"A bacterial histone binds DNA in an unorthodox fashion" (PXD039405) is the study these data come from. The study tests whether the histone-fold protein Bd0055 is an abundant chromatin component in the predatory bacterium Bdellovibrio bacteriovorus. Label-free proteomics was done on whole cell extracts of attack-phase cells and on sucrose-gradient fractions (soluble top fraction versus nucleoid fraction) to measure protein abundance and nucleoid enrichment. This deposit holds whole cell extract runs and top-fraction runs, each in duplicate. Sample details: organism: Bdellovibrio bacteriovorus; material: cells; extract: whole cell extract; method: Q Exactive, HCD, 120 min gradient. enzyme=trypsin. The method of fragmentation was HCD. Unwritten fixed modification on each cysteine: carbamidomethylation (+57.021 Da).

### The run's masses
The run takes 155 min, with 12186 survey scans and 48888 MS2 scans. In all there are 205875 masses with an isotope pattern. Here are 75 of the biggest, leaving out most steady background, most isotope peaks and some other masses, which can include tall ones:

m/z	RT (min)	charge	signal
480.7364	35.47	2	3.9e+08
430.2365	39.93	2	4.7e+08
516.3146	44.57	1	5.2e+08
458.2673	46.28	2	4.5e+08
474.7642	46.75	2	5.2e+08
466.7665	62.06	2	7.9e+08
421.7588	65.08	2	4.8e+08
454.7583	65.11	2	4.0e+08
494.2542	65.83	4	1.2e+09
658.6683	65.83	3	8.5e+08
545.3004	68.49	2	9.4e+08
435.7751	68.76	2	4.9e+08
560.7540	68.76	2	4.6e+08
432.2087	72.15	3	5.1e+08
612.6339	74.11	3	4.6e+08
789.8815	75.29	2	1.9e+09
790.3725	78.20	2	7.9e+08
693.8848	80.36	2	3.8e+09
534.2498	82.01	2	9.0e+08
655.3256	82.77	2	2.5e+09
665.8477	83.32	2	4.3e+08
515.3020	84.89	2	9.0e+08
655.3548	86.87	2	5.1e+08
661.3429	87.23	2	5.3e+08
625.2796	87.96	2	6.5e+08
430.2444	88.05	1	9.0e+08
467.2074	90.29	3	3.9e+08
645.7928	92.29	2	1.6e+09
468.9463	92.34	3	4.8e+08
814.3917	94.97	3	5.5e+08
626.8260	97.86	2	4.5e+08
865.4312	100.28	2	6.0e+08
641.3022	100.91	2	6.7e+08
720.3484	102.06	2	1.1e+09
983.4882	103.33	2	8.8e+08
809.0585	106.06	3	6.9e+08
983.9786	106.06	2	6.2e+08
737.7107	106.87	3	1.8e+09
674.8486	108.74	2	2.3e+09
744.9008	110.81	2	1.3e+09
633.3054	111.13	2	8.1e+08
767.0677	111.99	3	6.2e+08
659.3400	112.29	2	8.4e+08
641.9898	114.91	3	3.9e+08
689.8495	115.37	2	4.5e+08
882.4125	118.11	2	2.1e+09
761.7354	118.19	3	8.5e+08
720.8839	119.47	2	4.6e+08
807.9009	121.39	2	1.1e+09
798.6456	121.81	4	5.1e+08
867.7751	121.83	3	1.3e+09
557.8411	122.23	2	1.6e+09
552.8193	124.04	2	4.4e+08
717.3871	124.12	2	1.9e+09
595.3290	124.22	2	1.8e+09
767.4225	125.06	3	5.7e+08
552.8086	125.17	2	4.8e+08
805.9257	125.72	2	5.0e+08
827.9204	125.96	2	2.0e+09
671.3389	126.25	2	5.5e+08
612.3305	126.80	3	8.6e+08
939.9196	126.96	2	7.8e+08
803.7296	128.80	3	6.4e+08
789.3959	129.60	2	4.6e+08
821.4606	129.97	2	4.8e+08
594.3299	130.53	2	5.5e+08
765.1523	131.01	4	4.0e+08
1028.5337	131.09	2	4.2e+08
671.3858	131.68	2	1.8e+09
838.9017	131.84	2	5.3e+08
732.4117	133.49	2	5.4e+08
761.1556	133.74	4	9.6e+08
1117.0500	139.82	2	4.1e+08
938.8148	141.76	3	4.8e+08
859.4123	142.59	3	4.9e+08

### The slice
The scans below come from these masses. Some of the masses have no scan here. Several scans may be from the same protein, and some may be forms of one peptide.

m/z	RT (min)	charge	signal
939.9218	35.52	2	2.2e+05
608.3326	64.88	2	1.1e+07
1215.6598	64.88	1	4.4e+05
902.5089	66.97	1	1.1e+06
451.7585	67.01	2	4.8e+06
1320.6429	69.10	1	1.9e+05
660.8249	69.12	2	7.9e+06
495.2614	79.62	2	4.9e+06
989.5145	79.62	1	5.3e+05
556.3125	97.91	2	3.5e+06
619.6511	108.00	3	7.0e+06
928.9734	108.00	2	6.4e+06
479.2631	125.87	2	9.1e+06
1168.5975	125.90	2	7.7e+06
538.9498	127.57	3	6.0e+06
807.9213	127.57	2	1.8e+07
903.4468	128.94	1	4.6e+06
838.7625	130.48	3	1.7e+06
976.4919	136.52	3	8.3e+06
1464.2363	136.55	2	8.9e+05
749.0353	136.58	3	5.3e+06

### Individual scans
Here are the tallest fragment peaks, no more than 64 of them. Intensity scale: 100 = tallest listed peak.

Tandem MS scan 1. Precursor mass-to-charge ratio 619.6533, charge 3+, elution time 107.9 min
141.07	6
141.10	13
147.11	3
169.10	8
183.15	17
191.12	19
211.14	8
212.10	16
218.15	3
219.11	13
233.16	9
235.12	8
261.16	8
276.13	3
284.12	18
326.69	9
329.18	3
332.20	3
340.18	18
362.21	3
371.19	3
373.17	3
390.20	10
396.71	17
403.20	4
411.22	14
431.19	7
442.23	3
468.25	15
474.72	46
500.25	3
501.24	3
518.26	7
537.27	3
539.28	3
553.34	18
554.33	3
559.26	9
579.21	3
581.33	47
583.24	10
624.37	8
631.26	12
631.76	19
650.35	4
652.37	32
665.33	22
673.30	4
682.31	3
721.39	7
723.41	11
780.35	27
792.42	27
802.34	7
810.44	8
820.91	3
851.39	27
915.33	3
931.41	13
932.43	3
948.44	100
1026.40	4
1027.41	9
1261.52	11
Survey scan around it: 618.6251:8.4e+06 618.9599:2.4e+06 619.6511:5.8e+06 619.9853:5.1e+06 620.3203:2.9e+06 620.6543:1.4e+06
Proposed peptide: PIEAGLAASVPADFQNEK, 0.99
From: DUF2066 domain-containing protein (Bd2077, Q6MLD5)
Annotated peaks: 141.10 (PA-CO internal) | 147.11 (y_1) | 169.10 (PA internal) | 183.15 (a_2) | 211.14 (b_2) | 276.13 (FQ internal) | 284.12 (PAD internal) | 329.18 (AASV internal) | 340.18 (b_3) | 371.19 (IEAG internal) | 373.17 (y_3-NH3) | 390.20 (y_3) | 411.22 (b_4) | 431.19 (PADF internal) | 468.25 (b_5) | 474.72 (y_8(2+)) | 500.25 (y_4-H2O) | 518.26 (y_4) | 553.34 (a_6) | 559.26 (y_10-NH3(2+)) | 581.33 (b_6) | 624.37 (a_7) | 652.37 (b_7) | 665.33 (y_5) | 723.41 (b_8) | 780.35 (y_6) | 792.42 (b_9-H2O) | 810.44 (b_9) | 851.39 (y_7) | 931.41 (y_8-NH3) | 948.44 (y_8)

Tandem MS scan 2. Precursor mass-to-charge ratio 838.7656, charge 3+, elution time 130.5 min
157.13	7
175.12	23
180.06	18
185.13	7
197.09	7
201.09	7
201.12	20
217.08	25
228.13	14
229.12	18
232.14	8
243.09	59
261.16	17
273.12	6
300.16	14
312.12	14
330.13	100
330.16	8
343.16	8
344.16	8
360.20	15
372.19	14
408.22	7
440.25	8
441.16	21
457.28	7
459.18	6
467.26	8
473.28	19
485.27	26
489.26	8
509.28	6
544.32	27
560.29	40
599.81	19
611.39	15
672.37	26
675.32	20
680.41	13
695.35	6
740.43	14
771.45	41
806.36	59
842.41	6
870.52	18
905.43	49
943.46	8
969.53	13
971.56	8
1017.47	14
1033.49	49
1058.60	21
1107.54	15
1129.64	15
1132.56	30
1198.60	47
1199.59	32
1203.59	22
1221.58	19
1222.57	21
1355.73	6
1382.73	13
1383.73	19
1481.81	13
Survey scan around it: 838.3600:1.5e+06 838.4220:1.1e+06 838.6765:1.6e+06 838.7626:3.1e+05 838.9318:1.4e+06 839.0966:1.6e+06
Proposed peptide: LREVLEGTANDLAVQVMDAWQR, 0.99
From: DUF2066 domain-containing protein (Bd2077, Q6MLD5)
Annotated peaks: 175.12 (y_1) | 300.16 (LEG internal) | 343.16 (NDL internal) | 344.16 (GTAN internal) | 485.27 (b_9(2+)) | 489.26 (y_3) | 560.29 (y_4) | 599.81 (b_11(2+)) | 611.39 (b_5) | 675.32 (y_5) | 740.43 (b_6) | 806.36 (y_6) | 905.43 (y_7) | 943.46 (y_17-H2O(2+)) | 969.53 (b_9) | 1033.49 (y_8) | 1132.56 (y_9) | 1198.60 (b_11) | 1203.59 (y_10) | 1382.73 (b_13) | 1383.73 (b_13 M+1) | 1481.81 (b_14)

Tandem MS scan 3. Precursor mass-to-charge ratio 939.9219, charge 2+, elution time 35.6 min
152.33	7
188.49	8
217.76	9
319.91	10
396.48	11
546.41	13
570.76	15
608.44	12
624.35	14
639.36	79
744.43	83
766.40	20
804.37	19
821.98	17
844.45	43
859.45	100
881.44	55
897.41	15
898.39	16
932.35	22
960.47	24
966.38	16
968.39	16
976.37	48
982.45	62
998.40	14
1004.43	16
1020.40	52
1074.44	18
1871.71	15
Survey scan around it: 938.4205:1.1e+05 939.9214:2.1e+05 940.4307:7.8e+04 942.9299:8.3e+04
Proposed peptide: no reliable match

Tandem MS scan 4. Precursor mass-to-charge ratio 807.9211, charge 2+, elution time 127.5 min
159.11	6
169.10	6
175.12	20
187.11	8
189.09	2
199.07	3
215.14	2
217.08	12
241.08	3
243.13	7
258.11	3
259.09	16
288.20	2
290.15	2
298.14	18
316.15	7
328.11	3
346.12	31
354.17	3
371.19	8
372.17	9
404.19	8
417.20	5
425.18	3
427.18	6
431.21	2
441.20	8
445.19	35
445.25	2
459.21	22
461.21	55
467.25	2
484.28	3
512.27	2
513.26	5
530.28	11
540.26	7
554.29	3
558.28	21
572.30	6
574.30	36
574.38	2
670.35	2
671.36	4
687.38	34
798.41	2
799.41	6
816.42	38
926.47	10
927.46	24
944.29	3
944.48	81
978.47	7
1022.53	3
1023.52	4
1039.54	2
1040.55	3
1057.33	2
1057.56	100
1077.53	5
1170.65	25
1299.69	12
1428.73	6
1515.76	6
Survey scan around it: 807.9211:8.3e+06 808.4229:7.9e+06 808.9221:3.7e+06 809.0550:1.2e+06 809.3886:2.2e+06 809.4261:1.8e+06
Proposed peptide: VSEEIIQELIGNDR, 0.99
From: DUF2066 domain-containing protein (Bd2077, Q6MLD5)
Annotated peaks: 159.11 (a_2) | 169.10 (b_2-H2O) | 175.12 (y_1) | 187.11 (b_2) | 189.09 (SE-CO internal) | 199.07 (SE-H2O internal) | 215.14 (EI-CO internal) | 217.08 (SE internal) | 241.08 (EE-H2O internal) | 243.13 (EI internal) | 258.11 (QE internal) | 259.09 (EE internal) | 290.15 (y_2) | 298.14 (b_3-H2O) | 316.15 (b_3) | 328.11 (SEE-H2O internal) | 346.12 (SEE internal) | 354.17 (EEI-H2O internal) | 371.19 (IQE internal) | 372.17 (EEI internal) | 404.19 (y_3) | 417.20 (a_4) | 427.18 (b_4-H2O) | 445.19 (b_4) | 459.21 (SEEI internal) | 461.21 (y_4) | 484.28 (EIIQ internal) | 530.28 (a_5) | 540.26 (b_5-H2O) | 558.28 (b_5) | 574.30 (y_5) | 670.35 (y_6-NH3) | 671.36 (b_6) | 687.38 (y_6) | 798.41 (y_7-H2O) | 799.41 (b_7) | 816.42 (y_7) | 926.47 (y_8-H2O) | 927.46 (y_8-NH3) | 944.48 (y_8) | 1039.54 (y_9-H2O) | 1057.56 (y_9) | 1170.65 (y_10) | 1299.69 (y_11) | 1428.73 (y_12) | 1515.76 (y_13)

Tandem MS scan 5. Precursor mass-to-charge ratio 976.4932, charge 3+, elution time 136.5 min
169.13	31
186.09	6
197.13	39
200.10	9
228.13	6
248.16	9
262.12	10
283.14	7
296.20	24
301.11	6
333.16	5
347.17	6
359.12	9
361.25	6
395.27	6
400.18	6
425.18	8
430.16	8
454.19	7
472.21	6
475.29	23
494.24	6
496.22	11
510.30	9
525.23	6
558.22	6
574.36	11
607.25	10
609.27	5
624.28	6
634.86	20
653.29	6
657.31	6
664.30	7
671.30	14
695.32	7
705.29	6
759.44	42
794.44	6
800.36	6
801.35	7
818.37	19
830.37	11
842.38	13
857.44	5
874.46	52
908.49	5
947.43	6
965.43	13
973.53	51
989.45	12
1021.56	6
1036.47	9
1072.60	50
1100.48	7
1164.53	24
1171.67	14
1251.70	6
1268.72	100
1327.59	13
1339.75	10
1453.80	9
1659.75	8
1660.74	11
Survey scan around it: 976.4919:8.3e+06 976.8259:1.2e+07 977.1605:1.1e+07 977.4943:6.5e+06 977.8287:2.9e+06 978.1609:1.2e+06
Proposed peptide: IGGEDAQFFAQYFNAPVVVDGQVNLTK, 0.99
From: DUF2066 domain-containing protein (Bd2077, Q6MLD5)
Annotated peaks: 169.13 (PV-CO internal) | 186.09 (NA internal) | 197.13 (PV internal) | 200.10 (AQ internal) | 228.13 (b_3) | 248.16 (y_2) | 262.12 (FN internal) | 296.20 (PVV internal) | 301.11 (DGQ internal) | 333.16 (FNA internal) | 347.17 (AQF internal) | 359.12 (GGED internal) | 361.25 (y_3) | 395.27 (PVVV internal) | 400.18 (VDGQ internal) | 425.18 (YFN internal) | 454.19 (b_5-H2O) | 472.21 (b_5) | 475.29 (y_4) | 494.24 (AQFF internal) | 496.22 (YFNA internal) | 510.30 (PVVVD internal) | 525.23 (b_6-H2O) | 574.36 (y_5) | 634.86 (y_12(2+)) | 653.29 (b_7-H2O) | 671.30 (b_7) | 759.44 (y_7) | 800.36 (b_8-H2O) | 818.37 (b_8) | 857.44 (y_8-NH3) | 874.46 (y_8) | 947.43 (b_9-H2O) | 965.43 (b_9) | 973.53 (y_9) | 1036.47 (b_10) | 1072.60 (y_10) | 1164.53 (b_11) | 1171.67 (y_11) | 1251.70 (y_12-NH3) | 1268.72 (y_12) | 1327.59 (b_12) | 1339.75 (y_13) | 1453.80 (y_14) | 1659.75 (b_15) | 1660.74 (b_15 M+1)

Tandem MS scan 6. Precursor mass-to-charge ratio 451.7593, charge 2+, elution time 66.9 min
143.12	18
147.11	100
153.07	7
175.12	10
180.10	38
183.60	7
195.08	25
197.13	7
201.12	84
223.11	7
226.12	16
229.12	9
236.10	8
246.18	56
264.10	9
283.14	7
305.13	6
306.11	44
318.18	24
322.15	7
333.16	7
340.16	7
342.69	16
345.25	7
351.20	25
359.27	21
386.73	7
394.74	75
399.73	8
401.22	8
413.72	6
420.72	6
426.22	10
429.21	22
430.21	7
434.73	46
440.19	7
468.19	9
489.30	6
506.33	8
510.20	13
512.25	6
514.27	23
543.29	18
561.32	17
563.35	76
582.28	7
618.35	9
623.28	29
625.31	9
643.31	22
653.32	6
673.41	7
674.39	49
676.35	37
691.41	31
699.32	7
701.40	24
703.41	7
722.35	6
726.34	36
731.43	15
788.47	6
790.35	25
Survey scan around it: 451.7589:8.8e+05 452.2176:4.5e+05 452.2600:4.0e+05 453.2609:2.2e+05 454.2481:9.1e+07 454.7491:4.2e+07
Proposed peptide: NPQGFLVK, 0.99
From: DUF2066 domain-containing protein (Bd2077, Q6MLD5)
Annotated peaks: 147.11 (y_1) | 195.08 (b_2-NH3) | 246.18 (y_2) | 283.14 (PQG internal) | 318.18 (GFL internal) | 322.15 (b_3-H2O) | 333.16 (QGF internal) | 340.16 (b_3) | 359.27 (y_3) | 394.74 (y_7(2+)) | 430.21 (PQGF internal) | 489.30 (y_4-NH3) | 506.33 (y_4) | 543.29 (PQGFL internal) | 563.35 (y_5) | 674.39 (y_6-NH3) | 691.41 (y_6) | 788.47 (y_7)

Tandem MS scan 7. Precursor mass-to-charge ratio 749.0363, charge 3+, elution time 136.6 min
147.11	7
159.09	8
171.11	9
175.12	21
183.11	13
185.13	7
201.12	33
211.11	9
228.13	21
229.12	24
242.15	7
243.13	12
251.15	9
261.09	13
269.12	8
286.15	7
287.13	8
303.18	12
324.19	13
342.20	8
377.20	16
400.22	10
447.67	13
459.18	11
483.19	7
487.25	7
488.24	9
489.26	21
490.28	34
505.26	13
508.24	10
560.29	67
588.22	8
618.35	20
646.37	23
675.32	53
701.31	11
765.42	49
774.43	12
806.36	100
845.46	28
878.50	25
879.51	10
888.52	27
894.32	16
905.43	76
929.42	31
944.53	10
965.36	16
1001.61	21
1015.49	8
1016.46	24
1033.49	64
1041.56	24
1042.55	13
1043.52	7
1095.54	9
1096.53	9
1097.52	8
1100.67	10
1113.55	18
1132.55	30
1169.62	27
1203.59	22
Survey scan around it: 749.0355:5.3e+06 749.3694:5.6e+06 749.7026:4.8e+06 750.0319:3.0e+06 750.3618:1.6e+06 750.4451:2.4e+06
Compared with scan 2, this peptide measures about 269.19 Da lighter. Recurring here: that scan's y_3, y_4, y_5, y_6, y_7, y_8, y_9 and y_10. Shifted by that mass: scan 2's b_5 to 342.20 (b_3 here), b_11 to 929.42 (b_9 here).
Proposed peptide: EVLEGTANDLAVQVMDAWQR, 0.99
From: DUF2066 domain-containing protein (Bd2077, Q6MLD5)
Annotated peaks: 159.09 (imm W) | 171.11 (AV internal) | 175.12 (y_1) | 185.13 (LA internal) | 201.12 (a_2) | 211.11 (b_2-H2O) | 228.13 (VQ internal) | 229.12 (b_2) | 243.13 (LE internal) | 286.15 (y_2-NH3) | 303.18 (y_2) | 324.19 (b_3-H2O) | 342.20 (b_3) | 489.26 (y_3) | 508.24 (y_8-H2O(2+)) | 560.29 (y_4) | 675.32 (y_5) | 806.36 (y_6) | 905.43 (y_7) | 929.42 (b_9) | 1016.46 (y_8-NH3) | 1033.49 (y_8) | 1095.54 (b_11-H2O) | 1132.55 (y_9) | 1203.59 (y_10)

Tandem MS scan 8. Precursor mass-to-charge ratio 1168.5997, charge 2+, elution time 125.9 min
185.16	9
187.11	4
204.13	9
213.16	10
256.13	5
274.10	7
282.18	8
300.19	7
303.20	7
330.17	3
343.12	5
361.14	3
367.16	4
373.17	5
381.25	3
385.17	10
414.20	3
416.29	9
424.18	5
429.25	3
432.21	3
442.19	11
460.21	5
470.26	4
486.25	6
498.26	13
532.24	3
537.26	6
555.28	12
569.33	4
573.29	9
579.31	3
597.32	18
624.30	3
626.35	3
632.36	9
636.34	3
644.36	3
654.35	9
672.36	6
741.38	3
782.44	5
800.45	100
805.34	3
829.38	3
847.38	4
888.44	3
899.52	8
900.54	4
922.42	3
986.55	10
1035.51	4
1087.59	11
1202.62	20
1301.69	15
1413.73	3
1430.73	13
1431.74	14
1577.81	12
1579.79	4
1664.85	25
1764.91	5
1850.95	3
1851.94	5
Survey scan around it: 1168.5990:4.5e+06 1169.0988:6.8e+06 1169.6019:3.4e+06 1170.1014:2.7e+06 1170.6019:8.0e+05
Proposed peptide: LVSADSVSFEVDTSVPASELVGK, 0.99
From: DUF2066 domain-containing protein (Bd2077, Q6MLD5)
Annotated peaks: 185.16 (a_2) | 187.11 (y_2-NH3) | 204.13 (y_2) | 213.16 (b_2) | 256.13 (PAS internal) | 274.10 (SAD internal) | 282.18 (b_3-H2O) | 300.19 (b_3) | 303.20 (y_3) | 361.14 (SADS internal) | 373.17 (VSAD internal) | 385.17 (PASE internal) | 416.29 (y_4) | 486.25 (b_5) | 498.26 (PASEL internal) | 555.28 (b_6-H2O) | 573.29 (b_6) | 597.32 (PASELV internal) | 632.36 (y_6) | 644.36 (a_7) | 654.35 (b_7-H2O) | 672.36 (b_7) | 741.38 (b_8-H2O) | 782.44 (y_8-H2O) | 800.45 (y_8) | 888.44 (b_9-H2O) | 899.52 (y_9) | 986.55 (y_10) | 1035.51 (b_10) | 1087.59 (y_11) | 1202.62 (y_12) | 1301.69 (y_13) | 1430.73 (y_14) | 1431.74 (y_14 M+1) | 1577.81 (y_15) | 1664.85 (y_16) | 1850.95 (y_18) | 1851.94 (y_18 M+1)

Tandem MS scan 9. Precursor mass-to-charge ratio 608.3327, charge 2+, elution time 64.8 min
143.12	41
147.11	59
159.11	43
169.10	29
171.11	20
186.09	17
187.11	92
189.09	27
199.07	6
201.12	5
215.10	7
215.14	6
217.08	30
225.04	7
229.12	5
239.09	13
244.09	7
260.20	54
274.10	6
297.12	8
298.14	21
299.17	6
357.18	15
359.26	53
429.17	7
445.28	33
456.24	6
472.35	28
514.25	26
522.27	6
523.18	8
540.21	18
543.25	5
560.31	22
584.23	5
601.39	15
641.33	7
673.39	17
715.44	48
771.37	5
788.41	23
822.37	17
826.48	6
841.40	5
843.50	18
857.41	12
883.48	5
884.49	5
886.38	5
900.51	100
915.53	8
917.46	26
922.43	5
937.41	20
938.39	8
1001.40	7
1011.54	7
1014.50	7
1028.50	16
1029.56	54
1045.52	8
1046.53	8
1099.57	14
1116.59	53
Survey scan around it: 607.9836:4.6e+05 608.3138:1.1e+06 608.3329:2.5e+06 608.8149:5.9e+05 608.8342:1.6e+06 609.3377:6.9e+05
Proposed peptide: VSEGQNEIVLK, 0.99
From: DUF2066 domain-containing protein (Bd2077, Q6MLD5)
Annotated peaks: 147.11 (y_1) | 159.11 (a_2) | 169.10 (b_2-H2O) | 186.09 (GQ internal) | 187.11 (b_2) | 189.09 (SE-CO internal) | 199.07 (SE-H2O internal) | 217.08 (SE internal) | 244.09 (NE internal) | 260.20 (y_2) | 274.10 (SEG internal) | 298.14 (b_3-H2O) | 357.18 (NEI internal) | 359.26 (y_3) | 429.17 (EGQN internal) | 456.24 (NEIV internal) | 472.35 (y_4) | 601.39 (y_5) | 715.44 (y_6) | 843.50 (y_7) | 883.48 (y_8-NH3) | 884.49 (y_8-NH3 M+1) | 900.51 (y_8) | 1011.54 (y_9-H2O) | 1029.56 (y_9) | 1099.57 (y_10-NH3) | 1116.59 (y_10)
Probable second peptide in the scan: AVQEDLDGQIK, charge 2, m/z 608.31; its peaks: 171.11 (b_2) | 299.17 (b_3) | 445.28 (y_4) | 560.31 (y_5) | 673.39 (y_6) | 788.41 (y_7) | 917.46 (y_8) | 1045.52 (y_9)

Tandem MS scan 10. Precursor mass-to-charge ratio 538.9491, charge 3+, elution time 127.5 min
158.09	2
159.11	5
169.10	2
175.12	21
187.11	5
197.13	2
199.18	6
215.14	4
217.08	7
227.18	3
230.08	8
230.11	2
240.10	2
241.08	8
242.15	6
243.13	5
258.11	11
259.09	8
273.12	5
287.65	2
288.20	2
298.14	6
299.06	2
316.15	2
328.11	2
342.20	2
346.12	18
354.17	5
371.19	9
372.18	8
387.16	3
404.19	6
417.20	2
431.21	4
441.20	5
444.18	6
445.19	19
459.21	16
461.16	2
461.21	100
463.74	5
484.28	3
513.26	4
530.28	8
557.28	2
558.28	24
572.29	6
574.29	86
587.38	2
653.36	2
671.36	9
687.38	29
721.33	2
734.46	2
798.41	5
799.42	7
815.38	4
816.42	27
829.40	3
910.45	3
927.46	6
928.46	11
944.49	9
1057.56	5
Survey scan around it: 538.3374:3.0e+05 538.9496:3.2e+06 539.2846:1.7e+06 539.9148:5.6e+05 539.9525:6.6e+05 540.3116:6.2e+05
Same neutral mass as scan 4, at another charge and at about the same time. Shared peaks include scan 4's y_1, y_3, y_4, y_5, y_6, y_7, y_8 and y_9.
Proposed peptide: VSEEIIQELIGNDR, 0.99
From: DUF2066 domain-containing protein (Bd2077, Q6MLD5)
Annotated peaks: 158.09 (y_1-NH3) | 159.11 (a_2) | 169.10 (b_2-H2O) | 175.12 (y_1) | 187.11 (b_2) | 199.18 (II-CO internal) | 215.14 (EI-CO internal) | 217.08 (SE internal) | 227.18 (II internal) | 230.08 (ND internal) | 230.11 (QE-CO internal) | 240.10 (QE-H2O internal) | 241.08 (EE-H2O internal) | 242.15 (IQ internal) | 243.13 (EI internal) | 258.11 (QE internal) | 259.09 (EE internal) | 273.12 (y_2-NH3) | 287.65 (y_5(2+)) | 298.14 (b_3-H2O) | 316.15 (b_3) | 328.11 (SEE-H2O internal) | 346.12 (SEE internal) | 354.17 (EEI-H2O internal) | 371.19 (IQE internal) | 372.18 (EEI internal) | 387.16 (y_3-NH3) | 404.19 (y_3) | 417.20 (a_4) | 444.18 (y_4-NH3) | 445.19 (b_4) | 459.21 (SEEI internal) | 461.21 (y_4) | 463.74 (y_8-H2O(2+)) | 484.28 (EIIQ internal) | 530.28 (a_5) | 558.28 (b_5) | 574.29 (y_5) | 653.36 (b_6-H2O) | 671.36 (b_6) | 687.38 (y_6) | 798.41 (y_7-H2O) | 799.42 (b_7) | 816.42 (y_7) | 910.45 (b_8-H2O) | 927.46 (y_8-NH3) | 928.46 (b_8) | 944.49 (y_8) | 1057.56 (y_9)

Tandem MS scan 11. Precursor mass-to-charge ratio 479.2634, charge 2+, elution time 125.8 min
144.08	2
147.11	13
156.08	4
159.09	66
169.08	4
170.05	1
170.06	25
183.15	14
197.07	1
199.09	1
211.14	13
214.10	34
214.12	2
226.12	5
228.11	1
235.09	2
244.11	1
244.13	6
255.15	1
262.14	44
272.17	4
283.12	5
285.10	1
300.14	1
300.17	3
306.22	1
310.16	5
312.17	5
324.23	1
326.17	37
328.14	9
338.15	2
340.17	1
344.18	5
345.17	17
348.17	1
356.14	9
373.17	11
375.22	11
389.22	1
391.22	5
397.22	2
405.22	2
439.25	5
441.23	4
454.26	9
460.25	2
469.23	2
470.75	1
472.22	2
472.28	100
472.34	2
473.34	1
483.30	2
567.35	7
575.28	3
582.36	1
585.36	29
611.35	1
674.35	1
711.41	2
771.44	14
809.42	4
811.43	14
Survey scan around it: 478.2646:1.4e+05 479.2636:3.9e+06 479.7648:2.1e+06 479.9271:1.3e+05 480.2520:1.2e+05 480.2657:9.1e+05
Proposed peptide: WWLPLDK, 0.99
From: DUF2066 domain-containing protein (Bd2077, Q6MLD5)
Annotated peaks: 147.11 (y_1) | 159.09 (imm W) | 183.15 (LP-CO internal) | 211.14 (LP internal) | 244.13 (y_2-H2O) | 262.14 (y_2) | 272.17 (WL-CO internal) | 300.17 (WL internal) | 324.23 (LPL internal) | 326.17 (PLD internal) | 345.17 (a_2) | 373.17 (b_2) | 375.22 (y_3) | 439.25 (LPLD internal) | 454.26 (y_4-H2O) | 470.75 (prec-NH3(2+)) | 472.28 (y_4) | 567.35 (y_5-H2O) | 585.36 (y_5) | 771.44 (y_6)

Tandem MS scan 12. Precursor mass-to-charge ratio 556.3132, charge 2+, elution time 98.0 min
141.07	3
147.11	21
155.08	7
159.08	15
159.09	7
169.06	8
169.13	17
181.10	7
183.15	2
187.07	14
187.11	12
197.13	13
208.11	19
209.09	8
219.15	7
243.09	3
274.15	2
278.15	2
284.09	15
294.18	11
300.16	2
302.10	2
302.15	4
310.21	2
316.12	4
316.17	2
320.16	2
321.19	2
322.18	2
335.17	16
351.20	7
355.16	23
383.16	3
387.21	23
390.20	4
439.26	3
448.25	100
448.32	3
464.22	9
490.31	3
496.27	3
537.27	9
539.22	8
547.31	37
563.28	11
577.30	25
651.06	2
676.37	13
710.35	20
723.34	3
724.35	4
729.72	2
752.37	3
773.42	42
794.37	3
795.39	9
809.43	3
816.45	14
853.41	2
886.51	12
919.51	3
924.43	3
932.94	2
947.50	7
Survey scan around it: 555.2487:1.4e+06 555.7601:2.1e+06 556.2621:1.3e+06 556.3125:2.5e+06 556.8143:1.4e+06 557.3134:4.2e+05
Proposed peptide: QPLPVLEGMK, 0.99
From: DUF2066 domain-containing protein (Bd2077, Q6MLD5)
Annotated peaks: 147.11 (y_1) | 208.11 (b_2-H2O) | 209.09 (b_2-NH3) | 278.15 (y_2) | 300.16 (LEG internal) | 310.21 (LPV internal) | 321.19 (b_3-H2O) | 322.18 (b_3-NH3) | 335.17 (y_3) | 387.21 (y_7(2+)) | 439.26 (PVLE internal) | 464.22 (y_4) | 496.27 (PVLEG internal) | 547.31 (prec-H2O(2+)) | 577.30 (y_5) | 676.37 (y_6) | 773.42 (y_7) | 816.45 (b_8-H2O) | 886.51 (y_8) | 947.50 (b_9-H2O)
Probable second peptide in the scan: EGDVFDPGFK, charge 2, m/z 555.76; its peaks: 187.07 (b_2) | 294.18 (y_2) | 302.10 (b_3) | 351.20 (y_3) | 448.25 (y_4) | 563.28 (y_5) | 710.35 (y_6)

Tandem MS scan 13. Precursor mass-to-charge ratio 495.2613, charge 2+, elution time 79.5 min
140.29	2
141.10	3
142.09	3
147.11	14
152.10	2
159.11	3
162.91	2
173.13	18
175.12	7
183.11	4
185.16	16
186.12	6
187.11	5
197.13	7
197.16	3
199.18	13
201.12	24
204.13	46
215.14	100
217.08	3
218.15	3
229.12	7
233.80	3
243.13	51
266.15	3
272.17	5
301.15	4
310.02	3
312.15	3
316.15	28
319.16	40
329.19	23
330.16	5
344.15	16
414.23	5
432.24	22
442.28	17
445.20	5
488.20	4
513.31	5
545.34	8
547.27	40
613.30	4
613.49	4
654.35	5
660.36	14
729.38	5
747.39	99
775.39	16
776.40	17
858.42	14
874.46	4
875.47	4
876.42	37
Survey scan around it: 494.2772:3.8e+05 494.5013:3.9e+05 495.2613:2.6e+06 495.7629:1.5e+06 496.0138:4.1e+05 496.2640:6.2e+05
Proposed peptide: LESLDLDGK, 0.99
From: DUF2066 domain-containing protein (Bd2077, Q6MLD5)
Annotated peaks: 147.11 (y_1) | 173.13 (SL-CO internal) | 183.11 (SL-H2O internal) | 186.12 (y_2-H2O) | 187.11 (y_2-NH3) | 201.12 (SL internal) | 204.13 (y_2) | 215.14 (a_2) | 217.08 (ES internal) | 229.12 (LD internal) | 243.13 (b_2) | 301.15 (y_3-H2O) | 312.15 (b_3-H2O) | 316.15 (SLD internal) | 319.16 (y_3) | 330.16 (b_3) | 344.15 (DLD internal) | 414.23 (y_4-H2O) | 432.24 (y_4) | 547.27 (y_5) | 660.36 (y_6) | 729.38 (y_7-H2O) | 747.39 (y_7) | 858.42 (y_8-H2O) | 876.42 (y_8)

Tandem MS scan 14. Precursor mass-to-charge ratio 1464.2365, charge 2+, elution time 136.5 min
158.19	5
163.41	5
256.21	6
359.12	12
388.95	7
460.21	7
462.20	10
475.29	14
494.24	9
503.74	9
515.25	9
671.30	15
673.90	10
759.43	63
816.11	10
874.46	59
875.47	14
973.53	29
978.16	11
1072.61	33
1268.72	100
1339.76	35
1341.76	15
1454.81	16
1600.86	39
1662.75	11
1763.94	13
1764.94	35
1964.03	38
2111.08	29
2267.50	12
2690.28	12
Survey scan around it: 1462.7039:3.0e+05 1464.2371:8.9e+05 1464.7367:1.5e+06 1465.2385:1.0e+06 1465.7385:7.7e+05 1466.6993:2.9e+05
Same neutral mass as scan 5, in a different charge state and at about the same time. Shared peaks include scan 5's b_7, y_4, y_7, y_8, y_9, y_10, y_12 and y_13.
Proposed peptide: IGGEDAQFFAQYFNAPVVVDGQVNLTK, 0.90
From: DUF2066 domain-containing protein (Bd2077, Q6MLD5)
Annotated peaks: 359.12 (GGED internal) | 475.29 (y_4) | 671.30 (b_7) | 759.43 (y_7) | 874.46 (y_8) | 973.53 (y_9) | 1072.61 (y_10) | 1268.72 (y_12) | 1339.76 (y_13) | 1600.86 (y_15) | 1763.94 (y_16)

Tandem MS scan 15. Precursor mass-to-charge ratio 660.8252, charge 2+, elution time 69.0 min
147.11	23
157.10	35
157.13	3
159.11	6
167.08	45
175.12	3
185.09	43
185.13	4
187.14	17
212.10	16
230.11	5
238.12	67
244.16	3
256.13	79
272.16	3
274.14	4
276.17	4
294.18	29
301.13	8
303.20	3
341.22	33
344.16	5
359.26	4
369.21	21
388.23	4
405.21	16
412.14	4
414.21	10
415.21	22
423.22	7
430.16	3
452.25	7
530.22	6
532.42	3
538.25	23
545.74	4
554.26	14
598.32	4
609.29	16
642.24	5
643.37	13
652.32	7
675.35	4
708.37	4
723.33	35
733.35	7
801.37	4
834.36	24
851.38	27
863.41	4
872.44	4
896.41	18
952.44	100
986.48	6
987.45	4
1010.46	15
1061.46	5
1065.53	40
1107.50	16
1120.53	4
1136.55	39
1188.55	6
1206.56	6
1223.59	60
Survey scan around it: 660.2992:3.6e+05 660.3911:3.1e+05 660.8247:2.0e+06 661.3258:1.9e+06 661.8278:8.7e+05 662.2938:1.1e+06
Proposed peptide: PSALTQNADEFK, 0.99
From: DUF2066 domain-containing protein (Bd2077, Q6MLD5)
Annotated peaks: 147.11 (y_1) | 157.10 (a_2) | 157.13 (AL-CO internal) | 167.08 (b_2-H2O) | 185.09 (b_2) | 185.13 (AL internal) | 212.10 (TQ-H2O internal) | 230.11 (TQ internal) | 238.12 (b_3-H2O) | 256.13 (b_3) | 272.16 (SAL internal) | 276.17 (y_2-H2O) | 294.18 (y_2) | 341.22 (a_4) | 344.16 (TQN internal) | 369.21 (b_4) | 405.21 (y_3-H2O) | 423.22 (y_3) | 430.16 (NADE internal) | 452.25 (b_5-H2O) | 538.25 (y_4) | 598.32 (b_6) | 609.29 (y_5) | 723.33 (y_6) | 834.36 (y_7-NH3) | 851.38 (y_7) | 952.44 (y_8) | 1065.53 (y_9) | 1136.55 (y_10) | 1206.56 (y_11-NH3) | 1223.59 (y_11)

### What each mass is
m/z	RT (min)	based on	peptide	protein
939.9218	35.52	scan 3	unlabelled	-
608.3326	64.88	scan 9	VSEGQNEIVLK	DUF2066 domain-containing protein (Q6MLD5)
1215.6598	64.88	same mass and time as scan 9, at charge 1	VSEGQNEIVLK	DUF2066 domain-containing protein (Q6MLD5)
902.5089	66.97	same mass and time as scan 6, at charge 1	NPQGFLVK	DUF2066 domain-containing protein (Q6MLD5)
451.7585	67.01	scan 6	NPQGFLVK	DUF2066 domain-containing protein (Q6MLD5)
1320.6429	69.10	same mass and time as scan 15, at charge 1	PSALTQNADEFK	DUF2066 domain-containing protein (Q6MLD5)
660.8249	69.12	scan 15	PSALTQNADEFK	DUF2066 domain-containing protein (Q6MLD5)
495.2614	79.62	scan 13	LESLDLDGK	DUF2066 domain-containing protein (Q6MLD5)
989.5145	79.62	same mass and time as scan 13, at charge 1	LESLDLDGK	DUF2066 domain-containing protein (Q6MLD5)
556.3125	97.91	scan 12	QPLPVLEGMK	DUF2066 domain-containing protein (Q6MLD5)
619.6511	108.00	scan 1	PIEAGLAASVPADFQNEK	DUF2066 domain-containing protein (Q6MLD5)
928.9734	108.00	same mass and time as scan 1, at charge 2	PIEAGLAASVPADFQNEK	DUF2066 domain-containing protein (Q6MLD5)
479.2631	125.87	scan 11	WWLPLDK	DUF2066 domain-containing protein (Q6MLD5)
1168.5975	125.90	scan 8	LVSADSVSFEVDTSVPASELVGK	DUF2066 domain-containing protein (Q6MLD5)
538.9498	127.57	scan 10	VSEEIIQELIGNDR	DUF2066 domain-containing protein (Q6MLD5)
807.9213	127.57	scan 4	VSEEIIQELIGNDR	DUF2066 domain-containing protein (Q6MLD5)
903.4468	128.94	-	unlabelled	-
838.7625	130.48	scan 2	LREVLEGTANDLAVQVMDAWQR	DUF2066 domain-containing protein (Q6MLD5)
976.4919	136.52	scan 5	IGGEDAQFFAQYFNAPVVVDGQVNLTK	DUF2066 domain-containing protein (Q6MLD5)
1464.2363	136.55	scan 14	IGGEDAQFFAQYFNAPVVVDGQVNLTK	DUF2066 domain-containing protein (Q6MLD5)
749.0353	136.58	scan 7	EVLEGTANDLAVQVMDAWQR	DUF2066 domain-containing protein (Q6MLD5)

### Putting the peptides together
- Scans 1, 2, 4, 5, 6, 7, 8, 9, 10, 11, 12, 13, 14 and 15: 12 peptides of DUF2066 domain-containing protein (Bd2077, Q6MLD5). These scans cover residues 55-68, 93-104, 152-166, 189-233, 278-299, 315-324, 341-372 and 377-387 of its 390 residues.